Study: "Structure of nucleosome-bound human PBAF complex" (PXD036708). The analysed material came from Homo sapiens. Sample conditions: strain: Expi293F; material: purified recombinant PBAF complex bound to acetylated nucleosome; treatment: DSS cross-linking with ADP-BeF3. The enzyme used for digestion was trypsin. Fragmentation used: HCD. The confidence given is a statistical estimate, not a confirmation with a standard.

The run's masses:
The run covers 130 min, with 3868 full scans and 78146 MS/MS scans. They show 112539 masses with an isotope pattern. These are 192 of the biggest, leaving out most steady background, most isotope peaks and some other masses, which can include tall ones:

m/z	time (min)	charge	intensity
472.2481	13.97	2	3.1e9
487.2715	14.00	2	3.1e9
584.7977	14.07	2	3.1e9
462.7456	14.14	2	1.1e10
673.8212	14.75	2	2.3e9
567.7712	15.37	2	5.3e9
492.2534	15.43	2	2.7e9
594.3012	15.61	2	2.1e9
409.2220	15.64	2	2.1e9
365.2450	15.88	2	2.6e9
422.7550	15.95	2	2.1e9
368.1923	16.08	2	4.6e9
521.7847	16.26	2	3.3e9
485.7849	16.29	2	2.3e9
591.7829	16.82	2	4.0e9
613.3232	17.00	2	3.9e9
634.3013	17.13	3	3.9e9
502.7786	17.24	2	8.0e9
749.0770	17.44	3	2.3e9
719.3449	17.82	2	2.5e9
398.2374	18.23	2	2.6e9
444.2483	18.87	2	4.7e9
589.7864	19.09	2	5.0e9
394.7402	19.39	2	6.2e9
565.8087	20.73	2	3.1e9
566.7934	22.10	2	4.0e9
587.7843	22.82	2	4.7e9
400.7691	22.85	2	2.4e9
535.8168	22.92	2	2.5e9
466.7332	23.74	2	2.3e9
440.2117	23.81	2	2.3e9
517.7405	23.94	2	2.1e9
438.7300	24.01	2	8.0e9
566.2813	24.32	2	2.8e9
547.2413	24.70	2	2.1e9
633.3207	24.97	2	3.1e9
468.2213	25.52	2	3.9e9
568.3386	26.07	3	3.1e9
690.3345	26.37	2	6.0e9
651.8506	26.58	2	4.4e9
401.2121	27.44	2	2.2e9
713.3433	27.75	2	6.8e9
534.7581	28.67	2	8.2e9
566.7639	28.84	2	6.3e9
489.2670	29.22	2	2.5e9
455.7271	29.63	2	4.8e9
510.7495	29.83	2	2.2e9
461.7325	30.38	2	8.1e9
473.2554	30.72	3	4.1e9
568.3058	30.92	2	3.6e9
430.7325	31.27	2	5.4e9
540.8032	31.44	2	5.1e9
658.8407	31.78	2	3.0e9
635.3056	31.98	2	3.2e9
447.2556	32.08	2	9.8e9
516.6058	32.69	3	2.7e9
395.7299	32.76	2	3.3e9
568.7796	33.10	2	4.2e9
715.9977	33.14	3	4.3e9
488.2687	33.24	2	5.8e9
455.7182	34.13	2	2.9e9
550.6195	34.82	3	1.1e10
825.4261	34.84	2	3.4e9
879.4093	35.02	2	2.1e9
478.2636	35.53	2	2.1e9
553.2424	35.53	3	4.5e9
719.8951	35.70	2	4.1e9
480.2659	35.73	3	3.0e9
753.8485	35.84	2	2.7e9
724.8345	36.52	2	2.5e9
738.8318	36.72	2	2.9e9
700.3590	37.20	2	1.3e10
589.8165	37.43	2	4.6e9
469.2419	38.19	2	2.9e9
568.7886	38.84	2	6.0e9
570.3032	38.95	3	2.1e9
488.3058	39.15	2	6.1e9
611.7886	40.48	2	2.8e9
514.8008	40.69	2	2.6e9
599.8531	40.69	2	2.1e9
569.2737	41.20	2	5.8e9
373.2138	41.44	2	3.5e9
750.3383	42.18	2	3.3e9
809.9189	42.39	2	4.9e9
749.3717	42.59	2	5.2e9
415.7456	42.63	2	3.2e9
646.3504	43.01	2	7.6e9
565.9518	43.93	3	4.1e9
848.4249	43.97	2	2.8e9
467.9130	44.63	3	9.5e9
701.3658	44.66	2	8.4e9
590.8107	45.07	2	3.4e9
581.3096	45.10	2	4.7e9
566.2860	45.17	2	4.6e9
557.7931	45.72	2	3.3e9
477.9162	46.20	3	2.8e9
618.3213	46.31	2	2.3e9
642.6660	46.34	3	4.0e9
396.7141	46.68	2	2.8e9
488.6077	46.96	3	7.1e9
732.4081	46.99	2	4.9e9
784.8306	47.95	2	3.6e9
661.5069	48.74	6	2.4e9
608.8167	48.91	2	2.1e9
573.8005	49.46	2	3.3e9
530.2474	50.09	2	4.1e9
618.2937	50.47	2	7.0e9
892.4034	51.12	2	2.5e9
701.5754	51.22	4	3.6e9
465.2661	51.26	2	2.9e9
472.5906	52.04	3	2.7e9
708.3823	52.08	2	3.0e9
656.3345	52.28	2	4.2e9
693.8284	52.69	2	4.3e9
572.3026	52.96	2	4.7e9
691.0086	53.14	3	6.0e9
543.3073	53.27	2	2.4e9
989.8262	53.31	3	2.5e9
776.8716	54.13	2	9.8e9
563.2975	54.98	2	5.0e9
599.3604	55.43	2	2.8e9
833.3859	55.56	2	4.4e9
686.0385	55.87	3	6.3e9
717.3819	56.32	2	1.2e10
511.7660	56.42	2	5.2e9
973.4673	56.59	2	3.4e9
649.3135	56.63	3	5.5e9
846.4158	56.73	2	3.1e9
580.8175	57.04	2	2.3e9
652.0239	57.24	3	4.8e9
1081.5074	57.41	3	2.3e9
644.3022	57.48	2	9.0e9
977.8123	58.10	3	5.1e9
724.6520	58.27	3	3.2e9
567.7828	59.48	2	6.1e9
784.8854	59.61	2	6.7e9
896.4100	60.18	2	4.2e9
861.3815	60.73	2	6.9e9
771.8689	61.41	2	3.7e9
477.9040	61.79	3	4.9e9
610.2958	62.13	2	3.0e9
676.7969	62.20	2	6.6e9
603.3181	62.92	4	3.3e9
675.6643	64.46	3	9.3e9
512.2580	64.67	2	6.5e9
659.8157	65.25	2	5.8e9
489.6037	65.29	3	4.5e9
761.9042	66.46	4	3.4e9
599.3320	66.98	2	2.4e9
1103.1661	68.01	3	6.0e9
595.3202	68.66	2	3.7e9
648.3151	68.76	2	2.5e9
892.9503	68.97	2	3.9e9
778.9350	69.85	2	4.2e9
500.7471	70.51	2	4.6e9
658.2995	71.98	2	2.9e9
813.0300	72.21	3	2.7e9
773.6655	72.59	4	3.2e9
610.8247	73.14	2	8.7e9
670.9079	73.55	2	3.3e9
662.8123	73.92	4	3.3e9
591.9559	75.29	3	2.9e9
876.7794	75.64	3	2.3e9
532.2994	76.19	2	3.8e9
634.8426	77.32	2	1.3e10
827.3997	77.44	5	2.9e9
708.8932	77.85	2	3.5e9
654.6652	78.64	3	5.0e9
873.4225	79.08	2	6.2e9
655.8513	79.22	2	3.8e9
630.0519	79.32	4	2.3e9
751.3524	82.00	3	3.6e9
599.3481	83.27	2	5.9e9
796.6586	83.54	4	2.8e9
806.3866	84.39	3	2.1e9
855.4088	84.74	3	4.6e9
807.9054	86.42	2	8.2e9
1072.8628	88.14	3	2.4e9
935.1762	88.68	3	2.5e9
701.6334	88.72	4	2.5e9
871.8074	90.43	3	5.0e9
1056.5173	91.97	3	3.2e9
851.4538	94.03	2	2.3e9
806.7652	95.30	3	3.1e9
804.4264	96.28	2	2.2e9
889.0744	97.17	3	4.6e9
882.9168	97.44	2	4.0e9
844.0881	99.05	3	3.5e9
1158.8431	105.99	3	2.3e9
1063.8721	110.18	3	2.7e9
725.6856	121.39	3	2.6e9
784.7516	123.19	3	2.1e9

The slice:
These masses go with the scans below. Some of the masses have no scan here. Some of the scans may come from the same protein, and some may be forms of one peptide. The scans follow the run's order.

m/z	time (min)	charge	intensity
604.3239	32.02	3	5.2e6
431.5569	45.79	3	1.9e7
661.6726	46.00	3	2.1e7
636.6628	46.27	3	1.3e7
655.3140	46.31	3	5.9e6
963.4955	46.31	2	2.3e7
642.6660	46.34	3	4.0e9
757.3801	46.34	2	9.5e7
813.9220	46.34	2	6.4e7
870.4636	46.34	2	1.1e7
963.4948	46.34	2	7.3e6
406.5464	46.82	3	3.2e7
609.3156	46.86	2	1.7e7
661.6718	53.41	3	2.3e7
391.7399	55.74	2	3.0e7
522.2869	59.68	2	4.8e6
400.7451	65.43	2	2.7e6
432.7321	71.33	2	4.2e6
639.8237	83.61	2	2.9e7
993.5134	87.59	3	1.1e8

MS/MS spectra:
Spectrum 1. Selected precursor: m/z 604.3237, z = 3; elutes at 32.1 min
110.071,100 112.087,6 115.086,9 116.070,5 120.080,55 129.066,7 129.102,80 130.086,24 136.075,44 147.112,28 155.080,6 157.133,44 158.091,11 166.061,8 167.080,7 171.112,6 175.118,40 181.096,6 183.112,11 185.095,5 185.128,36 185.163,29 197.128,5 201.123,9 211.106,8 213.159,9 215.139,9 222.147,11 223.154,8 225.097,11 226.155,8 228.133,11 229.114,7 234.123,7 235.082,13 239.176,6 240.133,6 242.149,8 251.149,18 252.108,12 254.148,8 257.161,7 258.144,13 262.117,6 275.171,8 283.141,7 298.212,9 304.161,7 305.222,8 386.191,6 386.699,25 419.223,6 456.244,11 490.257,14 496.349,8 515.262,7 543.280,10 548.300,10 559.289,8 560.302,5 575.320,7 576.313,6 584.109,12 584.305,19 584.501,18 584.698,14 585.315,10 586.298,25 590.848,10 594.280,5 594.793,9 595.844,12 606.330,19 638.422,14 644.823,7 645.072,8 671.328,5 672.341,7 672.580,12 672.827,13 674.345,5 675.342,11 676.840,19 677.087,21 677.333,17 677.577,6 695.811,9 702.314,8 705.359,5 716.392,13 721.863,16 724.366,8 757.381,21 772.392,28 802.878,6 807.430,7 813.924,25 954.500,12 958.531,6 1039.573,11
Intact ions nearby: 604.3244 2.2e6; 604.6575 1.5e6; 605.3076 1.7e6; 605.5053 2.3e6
Proposed peptide: ALLAGLKQDEPGQAGSQK
Certainty: 99%
What each peak is:
129.10	y1-H2O
157.13	a2
185.13	b2
772.39	y8
147.11	y1
386.70	y8++
813.92	y16++
130.09	y1-NH3
757.38	y15++
721.86	y14++
490.26	y5
258.14	y2-NH3
675.34	y7
1039.57	b10
298.21	b3
275.17	y2
242.15	int. LAG
283.14	int. PGQ
257.16	y2-H2O
419.22	y4
560.30	b11-NH3++

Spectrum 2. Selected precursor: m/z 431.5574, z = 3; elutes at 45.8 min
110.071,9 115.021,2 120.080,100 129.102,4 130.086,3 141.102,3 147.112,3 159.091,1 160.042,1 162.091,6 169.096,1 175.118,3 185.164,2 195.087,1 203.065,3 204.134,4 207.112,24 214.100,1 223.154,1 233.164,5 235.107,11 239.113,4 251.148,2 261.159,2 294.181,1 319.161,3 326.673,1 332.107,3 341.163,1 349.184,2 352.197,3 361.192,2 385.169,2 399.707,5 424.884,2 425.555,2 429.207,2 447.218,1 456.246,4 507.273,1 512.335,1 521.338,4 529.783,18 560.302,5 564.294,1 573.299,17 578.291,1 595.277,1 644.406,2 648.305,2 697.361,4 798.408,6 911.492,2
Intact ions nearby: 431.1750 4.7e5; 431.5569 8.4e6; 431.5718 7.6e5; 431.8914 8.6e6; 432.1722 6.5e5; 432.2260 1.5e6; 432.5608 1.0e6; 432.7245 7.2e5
Proposed peptide: FSFITHLQD(cam)K
Certainty: 75%
What each peak is:
120.08	immonium F
207.11	a2
529.78	y8++
573.30	y9++
235.11	b2
110.07	immonium H
798.41	y6
560.30	y4
399.71	y6++
233.16	int. FI-CO
239.11	int. TH
129.10	y1-H2O
456.25	y7++
697.36	y5
130.09	y1-NH3
319.16	y2
352.20	int. ITH
147.11	y1
425.56	precursor-H2O+++
349.18	y5++
429.21	y3-H2O
911.49	y7
251.15	int. HL
261.16	int. FI
578.29	b5-H2O
447.22	y3
223.15	int. HL-CO
564.29	y9-H2O++

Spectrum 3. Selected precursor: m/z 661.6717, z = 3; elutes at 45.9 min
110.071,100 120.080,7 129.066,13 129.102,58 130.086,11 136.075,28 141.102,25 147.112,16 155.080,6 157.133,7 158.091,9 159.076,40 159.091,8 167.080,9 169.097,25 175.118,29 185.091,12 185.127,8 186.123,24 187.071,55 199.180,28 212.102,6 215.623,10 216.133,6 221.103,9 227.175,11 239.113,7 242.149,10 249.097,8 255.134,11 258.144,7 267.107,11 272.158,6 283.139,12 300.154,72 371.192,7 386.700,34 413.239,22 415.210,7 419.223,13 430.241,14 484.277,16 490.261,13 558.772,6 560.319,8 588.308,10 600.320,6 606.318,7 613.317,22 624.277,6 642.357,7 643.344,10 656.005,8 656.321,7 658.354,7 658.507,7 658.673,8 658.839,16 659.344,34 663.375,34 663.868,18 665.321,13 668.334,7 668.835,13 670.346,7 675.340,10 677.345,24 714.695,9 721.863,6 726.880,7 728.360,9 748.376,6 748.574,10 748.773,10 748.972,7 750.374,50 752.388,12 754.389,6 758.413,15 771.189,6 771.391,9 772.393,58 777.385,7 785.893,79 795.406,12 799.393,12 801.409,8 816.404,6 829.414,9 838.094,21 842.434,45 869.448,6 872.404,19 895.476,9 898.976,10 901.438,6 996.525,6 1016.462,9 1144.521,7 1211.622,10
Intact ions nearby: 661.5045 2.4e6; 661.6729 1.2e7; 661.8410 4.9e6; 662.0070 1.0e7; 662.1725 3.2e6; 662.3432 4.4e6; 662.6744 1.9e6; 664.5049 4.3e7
Compared with scan 1, this peptide measures about 172.04 Da heavier. The peaks in common include scan 1's y1, y4, y5, y7, y8 and y8++. Moved by the same mass: scan 1's b10 to 1211.62 (b11 here).
Proposed peptide: DALLAGLK(cam)QDEPGQAGSQK
Certainty: 90%
What each peak is:
785.89	y15++
300.15	b3
772.39	y8
129.10	y1-H2O
187.07	b2
750.37	y14++
842.43	y16++
159.08	a2
386.70	y8++
413.24	b4
147.11	y1
484.28	b5
665.32	y12++
419.22	y4
490.26	y5
283.14	int. PGQ
130.09	y1-NH3
1211.62	b11
675.34	y7
242.15	int. LAG
898.98	y17++
1016.46	y10
656.01	precursor-NH3+++
606.32	b11++
1144.52	y11
258.14	y2-NH3
777.39	y15-NH3++
656.32	y12-H2O++
272.16	a3
721.86	y13++
901.44	y9
754.39	y8-H2O

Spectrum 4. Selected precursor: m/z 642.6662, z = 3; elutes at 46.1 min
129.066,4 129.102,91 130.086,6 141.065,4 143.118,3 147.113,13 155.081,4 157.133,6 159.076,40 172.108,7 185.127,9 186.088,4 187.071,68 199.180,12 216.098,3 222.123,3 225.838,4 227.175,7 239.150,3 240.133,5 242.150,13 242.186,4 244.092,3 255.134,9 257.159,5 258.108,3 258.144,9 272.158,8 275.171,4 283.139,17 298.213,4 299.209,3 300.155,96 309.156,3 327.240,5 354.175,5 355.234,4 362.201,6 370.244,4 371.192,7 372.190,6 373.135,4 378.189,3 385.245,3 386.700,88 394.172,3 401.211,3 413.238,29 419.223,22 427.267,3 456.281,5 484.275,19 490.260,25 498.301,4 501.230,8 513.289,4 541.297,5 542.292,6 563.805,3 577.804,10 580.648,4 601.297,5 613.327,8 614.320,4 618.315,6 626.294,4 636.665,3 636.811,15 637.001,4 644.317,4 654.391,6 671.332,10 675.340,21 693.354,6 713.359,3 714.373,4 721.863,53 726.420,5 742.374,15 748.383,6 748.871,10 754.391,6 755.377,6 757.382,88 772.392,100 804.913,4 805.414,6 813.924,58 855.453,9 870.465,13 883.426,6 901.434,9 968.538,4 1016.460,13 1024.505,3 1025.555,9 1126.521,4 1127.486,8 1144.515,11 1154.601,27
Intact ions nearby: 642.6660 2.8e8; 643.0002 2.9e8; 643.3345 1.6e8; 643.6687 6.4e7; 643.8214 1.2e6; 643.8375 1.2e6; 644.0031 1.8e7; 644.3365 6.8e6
Relative to scan 3, this peptide measures about 57.02 Da lighter. Recurring here: scan 3's y4, y5, y7, y8, y8++, y9, y10 and y11. Moved by the same mass, divided by the ion's charge: that scan's b11 to 1154.60, b11++ to 577.80, y12++ to 636.81, y13++ to 693.35, y14++ to 721.86.
Proposed peptide: DALLAGLKQDEPGQAGSQK
Certainty: 99%
What each peak is:
772.39	y8
300.16	b3
129.10	y1-H2O
757.38	y15++
386.70	y8++
187.07	b2
813.92	y16++
721.86	y14++
159.08	a2
413.24	b4
1154.60	b11
490.26	y5
419.22	y4
675.34	y7
484.28	b5
283.14	int. PGQ
636.81	y12++
1016.46	y10
242.15	int. LAG
870.47	y17++
147.11	y1
199.18	int. LL-CO
1144.52	y11
577.80	b11++
748.87	y15-NH3++
901.43	y9
185.13	int. AL
258.14	y2-NH3
1025.56	b10
272.16	a3
501.23	int. KQDE
1127.49	y11-NH3
227.18	int. LL
362.20	y3
130.09	y1-NH3
748.38	y15-H2O++
693.35	y13++
618.32	y6
754.39	b15++
805.41	y16-NH3++
157.13	int. AL-CO
883.43	y9-H2O
257.16	y2-H2O
541.30	b6
601.30	y6-NH3
456.28	a5
354.18	int. PGQA
355.23	int. LLAG
155.08	int. PG
580.65	y17+++
373.14	int. QDE
804.91	y16-H2O++
637.00	precursor-H2O+++ isotope
275.17	y2
129.07	int. AG
242.19	int. LK
298.21	int. ALL
370.24	int. LKQ
186.09	int. GQ
378.19	y8-NH3++
244.09	int. QD
401.21	y4-H2O
299.21	int. GLK
385.25	a4
216.10	int. SQ
427.27	int. GLKQ
636.67	precursor-H2O+++

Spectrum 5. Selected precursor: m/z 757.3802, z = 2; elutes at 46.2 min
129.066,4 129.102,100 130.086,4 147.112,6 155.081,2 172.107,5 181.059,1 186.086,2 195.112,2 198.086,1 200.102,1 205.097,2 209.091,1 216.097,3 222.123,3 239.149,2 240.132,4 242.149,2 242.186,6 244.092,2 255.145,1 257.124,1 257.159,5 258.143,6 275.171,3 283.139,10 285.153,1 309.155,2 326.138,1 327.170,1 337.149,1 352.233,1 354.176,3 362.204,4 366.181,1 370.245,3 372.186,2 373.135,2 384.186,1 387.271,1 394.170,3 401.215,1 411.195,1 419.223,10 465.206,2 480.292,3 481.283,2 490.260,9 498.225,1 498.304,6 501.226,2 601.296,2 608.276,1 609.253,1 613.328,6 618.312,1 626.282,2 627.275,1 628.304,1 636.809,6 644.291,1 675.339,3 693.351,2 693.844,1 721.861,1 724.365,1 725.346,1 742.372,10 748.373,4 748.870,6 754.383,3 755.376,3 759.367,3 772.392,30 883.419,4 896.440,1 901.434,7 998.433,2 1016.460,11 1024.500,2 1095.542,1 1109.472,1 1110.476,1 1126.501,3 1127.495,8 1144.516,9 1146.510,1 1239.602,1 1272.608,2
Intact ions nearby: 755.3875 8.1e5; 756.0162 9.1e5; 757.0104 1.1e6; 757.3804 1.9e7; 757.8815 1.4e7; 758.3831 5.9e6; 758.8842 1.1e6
Compared with scan 1, the neutral mass is about 297.20 Da lighter. The peaks in common include scan 1's y1, y2, y4, y5, y7, y8 and y14++. Shifted by that mass: that scan's b10 to 742.37 (b7 here).
Proposed peptide: AGLKQDEPGQAGSQK
Certainty: 99%
What each peak is:
129.10	y1-H2O
772.39	y8
1016.46	y10
742.37	b7
283.14	int. PGQ
419.22	y4
1144.52	y11
490.26	y5
1127.50	y11-NH3
901.43	y9
498.30	b5
748.87	precursor-NH3++
258.14	y2-NH3
147.11	y1
636.81	y12++
613.33	b6
242.19	int. LK
257.16	y2-H2O
172.11	int. QA-CO
130.09	y1-NH3
748.37	precursor-H2O++
362.20	y3
883.42	y9-H2O
129.07	b2
370.25	b4
675.34	y7
755.38	y8-NH3
480.29	b5-H2O
354.18	int. PGQA
1126.50	y11-H2O
216.10	int. SQ
275.17	y2
754.38	y8-H2O
155.08	int. PG
373.14	int. QDE
242.15	b3
1024.50	b10
186.09	int. GQ
601.30	y6-NH3
1272.61	y12
501.23	int. KQDE
693.35	y13++
372.19	int. KQD
481.28	b5-NH3
244.09	int. QD
401.22	y4-H2O
198.09	int. SQ-H2O
725.35	b7-NH3
724.37	b7-H2O
628.30	y12-NH3++
1095.54	b11
411.20	int. PGQAG
352.23	b4-H2O
498.23	int. PGQAGS
257.12	int. GQA
618.31	y6
896.44	b9
200.10	int. QA
721.86	y14++
1239.60	b13

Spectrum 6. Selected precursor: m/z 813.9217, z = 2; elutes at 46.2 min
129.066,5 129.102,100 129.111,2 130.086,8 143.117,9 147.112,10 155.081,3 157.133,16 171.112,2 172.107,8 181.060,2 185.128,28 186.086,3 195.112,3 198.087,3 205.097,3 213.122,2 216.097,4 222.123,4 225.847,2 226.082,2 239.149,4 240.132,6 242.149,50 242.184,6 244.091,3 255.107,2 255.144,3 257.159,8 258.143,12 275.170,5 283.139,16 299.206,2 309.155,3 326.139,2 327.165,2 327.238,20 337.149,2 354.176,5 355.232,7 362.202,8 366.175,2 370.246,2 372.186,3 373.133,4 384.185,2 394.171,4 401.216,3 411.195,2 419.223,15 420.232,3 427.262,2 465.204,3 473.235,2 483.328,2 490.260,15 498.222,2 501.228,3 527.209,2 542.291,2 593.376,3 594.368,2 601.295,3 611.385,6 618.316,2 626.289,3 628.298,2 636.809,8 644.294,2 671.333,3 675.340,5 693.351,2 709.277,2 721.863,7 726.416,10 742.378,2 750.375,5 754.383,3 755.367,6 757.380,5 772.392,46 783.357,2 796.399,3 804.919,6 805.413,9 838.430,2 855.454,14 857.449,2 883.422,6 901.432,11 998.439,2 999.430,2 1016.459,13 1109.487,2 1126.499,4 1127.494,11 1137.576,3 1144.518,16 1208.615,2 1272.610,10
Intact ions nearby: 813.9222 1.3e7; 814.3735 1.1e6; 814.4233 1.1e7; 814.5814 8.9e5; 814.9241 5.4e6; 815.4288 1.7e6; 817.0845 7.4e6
Against scan 5, the neutral mass is about 113.08 Da heavier. The two peak together, so the shorter may have broken off the longer in the ion source. The peaks in common include scan 5's y8, y9, y10, y11, y12, y12++, y13++ and y14++. Shifted by that mass: that scan's b2 to 242.15 (b3 here), b3 to 355.23 (b4 here), b4 to 483.33 (b5 here), b5 to 611.39 (b6 here), b6 to 726.42 (b7 here).
Proposed peptide: LAGLKQDEPGQAGSQK
Certainty: 99%
What each peak is:
129.10	y1-H2O
242.15	b3
772.39	y8
185.13	b2
327.24	a4
157.13	a2
1144.52	y11
283.14	int. PGQ
419.22	y4
490.26	y5
855.45	b8
1016.46	y10
258.14	y2-NH3
901.43	y9
1127.49	y11-NH3
147.11	y1
1272.61	y12
726.42	b7
143.12	int. GL-CO
805.41	precursor-NH3++
362.20	y3
257.16	y2-H2O
636.81	y12++
130.09	y1-NH3
721.86	y14++
355.23	b4
804.92	precursor-H2O++
755.37	y8-NH3
611.39	b6
242.18	int. LK
883.42	y9-H2O
675.34	y7
275.17	y2
354.18	int. PGQA
757.38	y15++
129.07	int. AG
216.10	int. SQ
373.13	int. QDE
1126.50	y11-H2O
754.38	y8-H2O
501.23	int. KQDE
155.08	int. PG
372.19	int. KQD
601.30	y6-NH3
593.38	b6-H2O
186.09	int. GQ
1137.58	b11
244.09	int. QD
401.22	y4-H2O
198.09	int. SQ-H2O
628.30	y12-NH3++
618.32	y6
483.33	b5
1208.62	b12
370.25	int. LKQ
999.43	y10-NH3
473.24	y5-NH3
411.20	int. PGQAG
299.21	int. GLK
693.35	y13++
838.43	b8-NH3
427.26	int. GLKQ
171.11	int. GL

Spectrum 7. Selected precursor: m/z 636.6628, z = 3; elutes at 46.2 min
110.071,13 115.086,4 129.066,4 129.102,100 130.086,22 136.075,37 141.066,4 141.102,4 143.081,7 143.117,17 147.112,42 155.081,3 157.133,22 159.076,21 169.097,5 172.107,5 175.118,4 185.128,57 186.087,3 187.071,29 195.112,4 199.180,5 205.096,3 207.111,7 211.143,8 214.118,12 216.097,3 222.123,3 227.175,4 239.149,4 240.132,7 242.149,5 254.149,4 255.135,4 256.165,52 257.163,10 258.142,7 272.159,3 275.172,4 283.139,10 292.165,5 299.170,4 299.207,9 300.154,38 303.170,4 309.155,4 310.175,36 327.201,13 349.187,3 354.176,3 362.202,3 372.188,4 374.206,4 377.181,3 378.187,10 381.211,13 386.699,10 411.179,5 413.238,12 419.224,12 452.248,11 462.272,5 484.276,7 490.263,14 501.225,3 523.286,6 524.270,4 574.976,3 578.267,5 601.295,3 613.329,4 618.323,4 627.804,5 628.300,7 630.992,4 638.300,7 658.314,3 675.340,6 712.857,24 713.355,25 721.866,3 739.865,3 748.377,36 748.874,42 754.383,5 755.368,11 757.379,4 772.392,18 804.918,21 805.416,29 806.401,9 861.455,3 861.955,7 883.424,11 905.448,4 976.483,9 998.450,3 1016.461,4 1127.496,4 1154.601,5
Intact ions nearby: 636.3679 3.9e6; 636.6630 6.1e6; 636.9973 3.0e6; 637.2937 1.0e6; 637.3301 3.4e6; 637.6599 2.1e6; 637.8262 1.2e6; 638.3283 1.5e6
Proposed peptide: DALLAGLKQD(-h2o)EPGQAGSQK
Certainty: 50%
Lower-ranked matches: DALLAGLKQDE(-h2o)PGQAGSQK (prob. 35%)
What each peak is (first sequence):
129.10	y1-H2O
147.11	y1
748.87	y15++ isotope
300.15	b3
748.38	y15++
187.07	b2
805.42	y16++ isotope
713.36	y14++ isotope
712.86	y14++
130.09	y1-NH3
159.08	a2
804.92	y16++
772.39	y8
490.26	y5
419.22	y4
413.24	b4
755.37	y8-NH3
883.42	y9-H2O
378.19	y8-NH3++
386.70	y8++
283.14	int. PGQ
299.21	int. GLK
258.14	y2-NH3
484.28	b5
628.30	y12++ isotope
523.29	b6-H2O
675.34	y7
754.38	y8-H2O
242.15	int. LAG
627.80	y12++
275.17	y2
618.32	y6
630.99	precursor-NH3+++
362.20	y3
354.18	int. KQD(-h2o)
739.87	y15-NH3++
998.45	y10
216.10	int. AGS
601.30	y6-NH3
658.31	y7-NH3
861.46	y17++
272.16	a3

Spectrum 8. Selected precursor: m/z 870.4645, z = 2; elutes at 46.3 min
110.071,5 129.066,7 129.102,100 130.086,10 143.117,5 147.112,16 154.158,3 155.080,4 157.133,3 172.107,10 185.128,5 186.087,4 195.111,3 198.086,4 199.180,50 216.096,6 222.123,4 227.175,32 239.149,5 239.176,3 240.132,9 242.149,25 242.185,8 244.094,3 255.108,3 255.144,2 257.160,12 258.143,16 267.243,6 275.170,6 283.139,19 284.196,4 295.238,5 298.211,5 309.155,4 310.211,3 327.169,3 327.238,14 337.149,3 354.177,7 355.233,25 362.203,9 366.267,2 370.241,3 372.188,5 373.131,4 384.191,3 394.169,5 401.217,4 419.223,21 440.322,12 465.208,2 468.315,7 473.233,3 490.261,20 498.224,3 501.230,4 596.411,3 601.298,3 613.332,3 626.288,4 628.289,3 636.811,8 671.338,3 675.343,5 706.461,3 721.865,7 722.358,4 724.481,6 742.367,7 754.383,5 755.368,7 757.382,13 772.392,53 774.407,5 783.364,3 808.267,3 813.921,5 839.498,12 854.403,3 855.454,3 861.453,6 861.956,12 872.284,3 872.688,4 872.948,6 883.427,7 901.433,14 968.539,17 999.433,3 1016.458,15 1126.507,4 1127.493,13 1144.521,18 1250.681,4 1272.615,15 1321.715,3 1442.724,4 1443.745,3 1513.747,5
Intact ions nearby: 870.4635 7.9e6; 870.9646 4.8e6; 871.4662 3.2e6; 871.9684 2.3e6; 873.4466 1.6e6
Compared with scan 1, this peptide measures about 71.03 Da lighter. Recurring here: that scan's y2, y4, y5, y7, y8, y14++, y15++ and y16++. Shifted by that mass: scan 1's b3 to 227.18 (b2 here), b10 to 968.54 (b9 here).
Proposed peptide: LLAGLKQDEPGQAGSQK
Certainty: 99%
What each peak is:
129.10	y1-H2O
772.39	y8
199.18	a2
227.18	b2
242.15	int. LAG
355.23	b4
419.22	y4
490.26	y5
283.14	int. PGQ
1144.52	y11
968.54	b9
258.14	y2-NH3
147.11	y1
1272.62	y12
1016.46	y10
327.24	a4
901.43	y9
1127.49	y11-NH3
757.38	y15++
861.96	precursor-NH3++
257.16	y2-H2O
440.32	a5
839.50	b8
130.09	y1-NH3
362.20	y3
242.19	int. LK
636.81	y12++
755.37	y8-NH3
354.18	int. PGQA
468.32	b5
883.43	y9-H2O
129.07	int. AG
721.87	y14++
275.17	y2
216.10	int. SQ
861.45	precursor-H2O++
675.34	y7
298.21	b3
185.13	int. LA
372.19	int. KQD
754.38	y8-H2O
1513.75	y15
813.92	y16++
1126.51	y11-H2O
401.22	y4-H2O
1250.68	b12
1442.72	y14
186.09	int. GQ
501.23	int. KQDE
373.13	int. QDE
198.09	int. SQ-H2O
155.08	int. PG
706.46	b7-H2O
601.30	y6-NH3
370.24	int. LKQ
596.41	b6
244.09	int. QD
999.43	y10-NH3
1321.72	b13
628.29	y12-NH3++
157.13	int. LA-CO
473.23	y5-NH3

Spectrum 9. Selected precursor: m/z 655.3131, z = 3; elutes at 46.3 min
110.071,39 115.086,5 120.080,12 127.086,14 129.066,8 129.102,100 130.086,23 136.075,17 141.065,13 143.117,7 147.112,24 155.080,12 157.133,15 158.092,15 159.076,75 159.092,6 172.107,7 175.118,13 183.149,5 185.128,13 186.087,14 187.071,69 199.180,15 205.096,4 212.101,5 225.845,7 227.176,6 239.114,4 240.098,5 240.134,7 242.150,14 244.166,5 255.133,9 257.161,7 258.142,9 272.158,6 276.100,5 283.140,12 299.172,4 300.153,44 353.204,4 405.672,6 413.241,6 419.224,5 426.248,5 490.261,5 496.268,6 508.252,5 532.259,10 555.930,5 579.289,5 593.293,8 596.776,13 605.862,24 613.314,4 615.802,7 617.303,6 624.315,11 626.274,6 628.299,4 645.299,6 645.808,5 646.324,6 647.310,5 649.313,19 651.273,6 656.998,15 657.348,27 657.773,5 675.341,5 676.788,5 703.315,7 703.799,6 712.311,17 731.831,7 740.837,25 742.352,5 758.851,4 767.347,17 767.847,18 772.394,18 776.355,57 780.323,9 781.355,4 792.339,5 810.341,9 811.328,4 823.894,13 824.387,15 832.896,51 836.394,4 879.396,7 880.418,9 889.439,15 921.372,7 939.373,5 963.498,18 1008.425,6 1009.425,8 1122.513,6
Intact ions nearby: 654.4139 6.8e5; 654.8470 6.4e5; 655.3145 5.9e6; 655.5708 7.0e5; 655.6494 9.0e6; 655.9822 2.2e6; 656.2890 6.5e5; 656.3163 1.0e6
Relative to scan 3, the neutral mass is about 19.08 Da lighter. Shared peaks include that scan's b2, b3, b4, y1, y4, y5, y7 and y8. Shifted by that mass, divided by the ion's charge: that scan's b11++ to 596.78, y14++ to 740.84, y15++ to 776.36, y16++ to 832.90, y17++ to 889.44.
Proposed peptide: DALLAGLKQDEPGQAGSQK plus a calcium ion in place of two protons (+37.947 Da), site not determined
Certainty: 90%
What each peak is:
129.10	y1-H2O
159.08	a2
187.07	b2
776.36	y15++
832.90	y16++
300.15	b3
740.84	y14++
147.11	y1
130.09	y1-NH3
649.31	precursor-H2O+++
772.39	y8
767.85	y15-NH3++
767.35	y15-H2O++
158.09	int. GQ-CO
824.39	y16-NH3++
889.44	y17++
199.18	int. LL-CO
157.13	int. AL-CO
127.09	int. PG-CO
242.15	int. LAG
186.09	int. GQ
596.78	b11++
185.13	int. AL
823.89	y16-H2O++
283.14	int. PGQ
155.08	int. PG
258.14	y2-NH3
129.07	int. AG
593.29	y17+++
703.32	y13-H2O++
257.16	y2-H2O
731.83	y14-H2O++
921.37	y9-H2O
227.18	int. LL
413.24	b4
272.16	a3
645.30	b12++
675.34	y7
939.37	y9
419.22	y4
490.26	y5

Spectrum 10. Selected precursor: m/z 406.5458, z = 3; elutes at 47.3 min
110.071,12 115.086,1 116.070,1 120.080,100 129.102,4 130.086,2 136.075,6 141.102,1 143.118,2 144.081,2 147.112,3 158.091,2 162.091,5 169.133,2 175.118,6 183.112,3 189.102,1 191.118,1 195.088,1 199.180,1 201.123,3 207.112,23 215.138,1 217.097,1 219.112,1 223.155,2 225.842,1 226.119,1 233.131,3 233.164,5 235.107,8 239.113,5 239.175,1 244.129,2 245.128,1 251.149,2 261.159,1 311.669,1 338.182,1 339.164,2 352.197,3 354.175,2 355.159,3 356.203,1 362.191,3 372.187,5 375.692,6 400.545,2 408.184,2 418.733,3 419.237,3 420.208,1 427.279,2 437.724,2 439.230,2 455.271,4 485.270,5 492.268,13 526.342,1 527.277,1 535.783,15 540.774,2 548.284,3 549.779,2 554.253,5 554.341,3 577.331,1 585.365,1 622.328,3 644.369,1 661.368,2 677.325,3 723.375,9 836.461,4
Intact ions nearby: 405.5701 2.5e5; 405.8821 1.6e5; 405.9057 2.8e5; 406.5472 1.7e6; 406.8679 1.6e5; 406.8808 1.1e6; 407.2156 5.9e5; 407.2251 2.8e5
Proposed peptide: FSFITHLQD(-h2o)K
Certainty: 90%
What each peak is:
120.08	immonium F
207.11	a2
535.78	y9++
492.27	y8++
110.07	immonium H
723.38	y6
235.11	b2
233.16	int. FI-CO
485.27	y4
239.11	int. TH
372.19	y3
129.10	y1-H2O
836.46	y7
362.19	y6++
622.33	y5
352.20	int. ITH
147.11	y1
418.73	y7++
355.16	y3-NH3
130.09	y1-NH3
251.15	int. HL
244.13	y2
400.55	precursor-H2O+++
223.16	int. HL-CO
354.18	y3-H2O
339.16	int. LQD(-h2o)
215.14	int. IT
226.12	y2-H2O
261.16	int. FI
217.10	b2-H2O
311.67	y5++

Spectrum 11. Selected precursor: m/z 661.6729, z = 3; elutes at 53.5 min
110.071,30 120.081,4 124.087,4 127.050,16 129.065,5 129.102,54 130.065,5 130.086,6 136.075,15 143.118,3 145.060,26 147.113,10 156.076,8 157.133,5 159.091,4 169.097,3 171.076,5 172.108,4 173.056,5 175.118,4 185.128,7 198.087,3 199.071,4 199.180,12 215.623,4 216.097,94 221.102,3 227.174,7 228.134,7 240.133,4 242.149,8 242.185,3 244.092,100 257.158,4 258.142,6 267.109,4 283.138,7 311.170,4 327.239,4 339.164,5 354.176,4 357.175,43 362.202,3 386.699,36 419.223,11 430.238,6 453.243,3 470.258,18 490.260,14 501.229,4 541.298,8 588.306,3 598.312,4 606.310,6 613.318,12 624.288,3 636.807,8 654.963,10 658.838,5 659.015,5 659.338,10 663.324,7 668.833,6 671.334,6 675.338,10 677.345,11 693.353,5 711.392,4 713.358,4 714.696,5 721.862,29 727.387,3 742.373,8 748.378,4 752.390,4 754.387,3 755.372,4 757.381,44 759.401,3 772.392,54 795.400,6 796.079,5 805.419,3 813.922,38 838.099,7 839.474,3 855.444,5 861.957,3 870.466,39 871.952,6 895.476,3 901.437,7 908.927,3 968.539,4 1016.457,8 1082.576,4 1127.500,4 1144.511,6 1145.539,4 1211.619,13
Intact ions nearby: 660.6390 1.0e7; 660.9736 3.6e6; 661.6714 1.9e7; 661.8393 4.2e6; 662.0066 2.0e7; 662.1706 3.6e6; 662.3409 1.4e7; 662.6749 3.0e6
The same precursor as scan 3, but 8 min later. A modification may sit on another residue here, which would move the fragments between the two sites. Shared peaks include scan 3's y4, y5, y7, y8, y8++, y9, y10 and y11.
Proposed peptide: (cam)-DALLAGLKQDEPGQAGSQK
Certainty: 80%
Lower-ranked matches: D(cam)ALLAGLKQDEPGQAGSQK (prob. 10%)
What each peak is (first sequence):
244.09	b2
216.10	a2
129.10	y1-H2O
772.39	y8
757.38	y15++
357.18	b3
870.47	y17++
813.92	y16++
386.70	y8++
721.86	y14++
145.06	a1
470.26	b4
490.26	y5
1211.62	b11
199.18	int. LL-CO
419.22	y4
147.11	y1
675.34	y7
242.15	int. LAG
541.30	b5
636.81	y12++
1016.46	y10
283.14	int. PGQ
185.13	int. AL
901.44	y9
227.17	int. LL
606.31	b11++
1144.51	y11
130.09	y1-NH3
258.14	y2-NH3
157.13	int. AL-CO
129.07	int. AG
173.06	b1
339.16	b3-H2O
693.35	y13++
748.38	y15-H2O++
257.16	y2-H2O
713.36	y14-NH3++
598.31	b6
1127.50	y11-NH3
1082.58	b10
501.23	int. KQDE
711.39	b7
354.18	int. PGQA
755.37	y8-NH3
861.96	y17-NH3++
754.39	y8-H2O
805.42	y16-NH3++
362.20	y3
242.19	int. LK

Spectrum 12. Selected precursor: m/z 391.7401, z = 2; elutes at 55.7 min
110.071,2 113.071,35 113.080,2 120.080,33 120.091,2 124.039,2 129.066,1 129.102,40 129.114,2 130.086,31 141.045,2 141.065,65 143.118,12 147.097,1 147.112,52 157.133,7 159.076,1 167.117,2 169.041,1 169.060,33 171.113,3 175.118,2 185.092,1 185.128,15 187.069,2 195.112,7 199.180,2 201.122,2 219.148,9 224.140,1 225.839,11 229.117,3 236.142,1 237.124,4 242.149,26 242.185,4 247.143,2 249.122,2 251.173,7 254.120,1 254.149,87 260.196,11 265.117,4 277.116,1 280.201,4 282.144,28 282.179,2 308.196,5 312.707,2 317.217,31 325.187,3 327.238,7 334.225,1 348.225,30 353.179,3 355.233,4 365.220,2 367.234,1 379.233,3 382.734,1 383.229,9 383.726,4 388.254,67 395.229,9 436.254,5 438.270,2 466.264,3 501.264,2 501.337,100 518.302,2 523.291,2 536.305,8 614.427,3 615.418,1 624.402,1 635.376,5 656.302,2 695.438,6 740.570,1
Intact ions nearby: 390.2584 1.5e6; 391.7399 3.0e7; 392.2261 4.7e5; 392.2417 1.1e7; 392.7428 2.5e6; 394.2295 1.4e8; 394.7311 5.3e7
Proposed peptide: D(-h2o)ALLAGLK
Certainty: 85%
What each peak is:
501.34	y5
254.15	a3
388.25	y4
141.07	a2
147.11	y1
129.10	y1-H2O
169.06	b2
130.09	y1-NH3
317.22	y3
282.14	b3
242.15	int. LAG
185.13	int. AL
143.12	int. GL-CO
260.20	y2
383.23	precursor-NH3++
395.23	b4
157.13	int. AL-CO
251.17	y5++
355.23	int. LLAG
242.19	y2-H2O
614.43	y6
171.11	int. GL
466.26	b5
523.29	b6
438.27	a5
382.73	precursor-H2O++
129.07	int. AG
367.23	a4

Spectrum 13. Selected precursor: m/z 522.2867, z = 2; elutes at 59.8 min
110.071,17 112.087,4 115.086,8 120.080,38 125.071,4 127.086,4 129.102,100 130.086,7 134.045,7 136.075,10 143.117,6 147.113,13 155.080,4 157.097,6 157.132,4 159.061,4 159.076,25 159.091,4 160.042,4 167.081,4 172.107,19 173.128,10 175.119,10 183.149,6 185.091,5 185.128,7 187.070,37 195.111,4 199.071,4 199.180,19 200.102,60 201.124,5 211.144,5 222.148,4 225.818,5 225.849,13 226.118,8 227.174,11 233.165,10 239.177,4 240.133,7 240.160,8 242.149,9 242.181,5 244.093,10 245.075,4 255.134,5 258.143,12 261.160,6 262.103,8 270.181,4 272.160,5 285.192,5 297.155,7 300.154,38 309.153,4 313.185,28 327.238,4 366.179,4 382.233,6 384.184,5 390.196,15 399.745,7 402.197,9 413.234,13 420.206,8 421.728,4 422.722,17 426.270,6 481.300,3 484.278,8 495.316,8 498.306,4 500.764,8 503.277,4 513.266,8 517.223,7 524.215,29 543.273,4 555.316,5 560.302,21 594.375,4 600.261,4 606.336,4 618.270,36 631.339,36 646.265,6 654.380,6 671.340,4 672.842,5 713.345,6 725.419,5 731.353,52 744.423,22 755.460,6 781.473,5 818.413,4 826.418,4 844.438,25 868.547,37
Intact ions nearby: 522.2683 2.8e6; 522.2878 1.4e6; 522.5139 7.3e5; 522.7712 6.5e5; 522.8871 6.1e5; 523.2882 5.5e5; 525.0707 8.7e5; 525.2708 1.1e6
Against scan 4, the neutral mass is about 882.42 Da lighter. Recurring here: that scan's b2, b3, b4 and b5. Moved by the same mass: that scan's y10 to 134.05 (y1 here), y11 to 262.10 (y2 here).
Proposed peptide: DALLAGLKQD
Certainty: 99%
What each peak is:
300.15	b3
187.07	b2
631.34	y6
159.08	a2
744.42	y7
560.30	y5
390.20	y3
413.23	b4
244.09	y2-H2O
242.15	int. LAG
262.10	y2
484.28	b5
134.05	y1
654.38	b7
272.16	a3
245.08	y2-NH3
503.28	y4
543.27	y5-NH3

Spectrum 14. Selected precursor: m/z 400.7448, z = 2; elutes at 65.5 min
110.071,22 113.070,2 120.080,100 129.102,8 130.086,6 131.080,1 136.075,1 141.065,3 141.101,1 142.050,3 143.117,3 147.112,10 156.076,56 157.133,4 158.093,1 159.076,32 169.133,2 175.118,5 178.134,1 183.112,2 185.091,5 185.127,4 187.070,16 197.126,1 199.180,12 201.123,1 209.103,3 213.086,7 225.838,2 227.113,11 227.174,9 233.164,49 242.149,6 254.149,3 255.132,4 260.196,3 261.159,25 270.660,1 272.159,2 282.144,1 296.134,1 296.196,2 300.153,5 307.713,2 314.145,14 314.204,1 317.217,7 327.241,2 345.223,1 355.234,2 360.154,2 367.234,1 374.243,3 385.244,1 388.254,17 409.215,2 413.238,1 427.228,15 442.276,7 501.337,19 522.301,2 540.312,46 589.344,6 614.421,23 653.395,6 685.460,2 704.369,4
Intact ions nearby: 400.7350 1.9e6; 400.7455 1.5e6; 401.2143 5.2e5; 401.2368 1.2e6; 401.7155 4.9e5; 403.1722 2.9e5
Against scan 12, this peptide measures about 18.01 Da heavier. Shared peaks include scan 12's y1, y2, y3, y4, y5 and y6. Moved by the same mass: scan 12's b2 to 187.07, b3 to 300.15, b4 to 413.24.
Proposed peptide: DALLAGLK
Certainty: 99%
What each peak is:
159.08	a2
614.42	y6
501.34	y5
388.25	y4
187.07	b2
147.11	y1
129.10	y1-H2O
317.22	y3
242.15	int. LAG
130.09	y1-NH3
300.15	b3
260.20	y2
307.71	y6++
355.23	int. LLAG
685.46	y7
272.16	a3
385.24	a4
413.24	b4
282.14	b3-H2O

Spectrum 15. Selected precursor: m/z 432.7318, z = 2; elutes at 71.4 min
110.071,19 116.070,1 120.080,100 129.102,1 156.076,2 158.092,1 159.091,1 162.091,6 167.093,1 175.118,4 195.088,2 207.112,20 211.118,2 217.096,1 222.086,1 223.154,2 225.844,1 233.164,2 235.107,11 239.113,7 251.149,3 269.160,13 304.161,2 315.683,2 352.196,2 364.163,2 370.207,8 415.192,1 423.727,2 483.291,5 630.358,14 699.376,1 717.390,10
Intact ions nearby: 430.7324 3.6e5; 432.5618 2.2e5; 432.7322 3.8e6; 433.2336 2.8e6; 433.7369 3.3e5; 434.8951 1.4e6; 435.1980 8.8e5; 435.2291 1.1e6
Compared with scan 10, the neutral mass is about 353.17 Da lighter. Recurring here: scan 10's b2. Shifted by that mass, divided by the ion's charge: scan 10's y5 to 269.16 (y2 here), y6 to 370.21 (y3 here), y7 to 483.29 (y4 here), y8++ to 315.68 (y5++ here).
Proposed peptide: FSFITHL
Certainty: 99%
What each peak is:
120.08	immonium F
207.11	a2
110.07	immonium H
630.36	y5
269.16	y2
235.11	b2
717.39	y6
370.21	y3
239.11	int. TH
483.29	y4
251.15	y2-H2O
352.20	y3-H2O
364.16	b3-H2O
423.73	precursor-H2O++
211.12	int. TH-CO
315.68	y5++
217.10	b2-H2O
699.38	y6-H2O

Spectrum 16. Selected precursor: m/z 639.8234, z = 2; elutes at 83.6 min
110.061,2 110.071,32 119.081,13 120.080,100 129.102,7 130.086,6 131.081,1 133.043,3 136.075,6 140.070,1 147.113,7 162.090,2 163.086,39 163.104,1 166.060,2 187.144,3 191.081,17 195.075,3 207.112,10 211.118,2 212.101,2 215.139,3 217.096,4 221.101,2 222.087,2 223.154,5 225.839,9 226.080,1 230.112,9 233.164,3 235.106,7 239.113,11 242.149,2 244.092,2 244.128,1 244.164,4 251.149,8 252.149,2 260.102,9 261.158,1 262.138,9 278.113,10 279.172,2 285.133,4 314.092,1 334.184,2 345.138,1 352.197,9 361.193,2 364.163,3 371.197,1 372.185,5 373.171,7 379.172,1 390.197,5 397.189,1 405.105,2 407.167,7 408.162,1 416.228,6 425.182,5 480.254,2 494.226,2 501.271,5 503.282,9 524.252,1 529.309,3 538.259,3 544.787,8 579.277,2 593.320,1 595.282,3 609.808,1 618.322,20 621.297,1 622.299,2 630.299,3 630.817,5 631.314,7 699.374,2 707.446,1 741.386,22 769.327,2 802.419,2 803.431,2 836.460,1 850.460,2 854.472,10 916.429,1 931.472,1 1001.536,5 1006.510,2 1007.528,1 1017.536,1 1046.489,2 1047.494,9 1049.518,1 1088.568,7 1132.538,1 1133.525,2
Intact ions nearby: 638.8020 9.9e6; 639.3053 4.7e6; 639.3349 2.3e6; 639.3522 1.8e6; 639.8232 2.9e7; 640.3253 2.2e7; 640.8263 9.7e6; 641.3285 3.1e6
Proposed peptide: (carb)-FSFITHLQDK
Certainty: 85%
What each peak is:
120.08	immonium F
163.09	a1
110.07	immonium H
741.39	y6
191.08	b1
239.11	int. TH
854.47	y7
207.11	int. SF-CO
278.11	b2
503.28	y4
260.10	b2-H2O
262.14	y2
352.20	int. ITH
544.79	y9++
251.15	int. HL
631.31	precursor-NH3++
1088.57	y9
235.11	int. SF
147.11	y1
373.17	y3-NH3
407.17	b3-H2O
129.10	y1-H2O
130.09	y1-NH3
630.82	precursor-H2O++
1001.54	y8
372.19	y3-H2O
390.20	y3
425.18	b3
501.27	y8++
223.15	int. HL-CO
217.10	int. SF-H2O
187.14	int. IT-CO
233.16	int. FI-CO
538.26	b4
215.14	int. IT
334.18	int. ITH-H2O
211.12	int. TH-CO
244.09	int. QD
242.15	int. LQ
480.25	int. THLQ
221.10	int. TH-H2O
244.13	y2-H2O
621.30	b5-H2O
397.19	a3
371.20	y6++
1132.54	b9
836.46	y7-H2O
261.16	int. FI

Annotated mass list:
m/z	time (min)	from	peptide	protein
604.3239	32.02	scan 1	ALLAGLKQDEPGQAGSQK	ARID2
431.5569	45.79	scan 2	FSFITHLQD(cam)K (uncertain)	ARID2, if the peptide is right
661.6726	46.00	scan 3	DALLAGLK(cam)QDEPGQAGSQK	ARID2
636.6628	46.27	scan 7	DALLAGLKQD(-h2o)EPGQAGSQK (site uncertain)	ARID2
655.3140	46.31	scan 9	DALLAGLKQDEPGQAGSQK and a calcium ion in place of two protons (+37.947 Da), position not fixed by the fragments	ARID2
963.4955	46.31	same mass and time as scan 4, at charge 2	DALLAGLKQDEPGQAGSQK	ARID2
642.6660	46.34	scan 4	DALLAGLKQDEPGQAGSQK	ARID2
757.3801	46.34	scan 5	AGLKQDEPGQAGSQK	ARID2
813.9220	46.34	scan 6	LAGLKQDEPGQAGSQK	ARID2
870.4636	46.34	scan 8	LLAGLKQDEPGQAGSQK	ARID2
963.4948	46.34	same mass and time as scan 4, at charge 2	DALLAGLKQDEPGQAGSQK	ARID2
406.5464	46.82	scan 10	FSFITHLQD(-h2o)K	ARID2
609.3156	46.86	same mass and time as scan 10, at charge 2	FSFITHLQD(-h2o)K	ARID2
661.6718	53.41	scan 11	(cam)-DALLAGLKQDEPGQAGSQK (site uncertain)	ARID2
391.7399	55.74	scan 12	D(-h2o)ALLAGLK	ARID2
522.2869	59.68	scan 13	DALLAGLKQD	ARID2
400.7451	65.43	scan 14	DALLAGLK	ARID2
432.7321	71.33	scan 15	FSFITHL	ARID2
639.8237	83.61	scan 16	(carb)-FSFITHLQDK	ARID2
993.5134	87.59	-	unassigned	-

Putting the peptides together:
- Scans 1, 3, 4, 5, 6, 7, 8, 9, 10, 11, 12, 13, 14, 15 and 16: 9 peptides of AT-rich interactive domain-containing protein 2 (ARID2, Q68CP9). These scans cover residues 1680-1689 and 1694-1712 of its 1835 residues. Scan 2 may belong here too.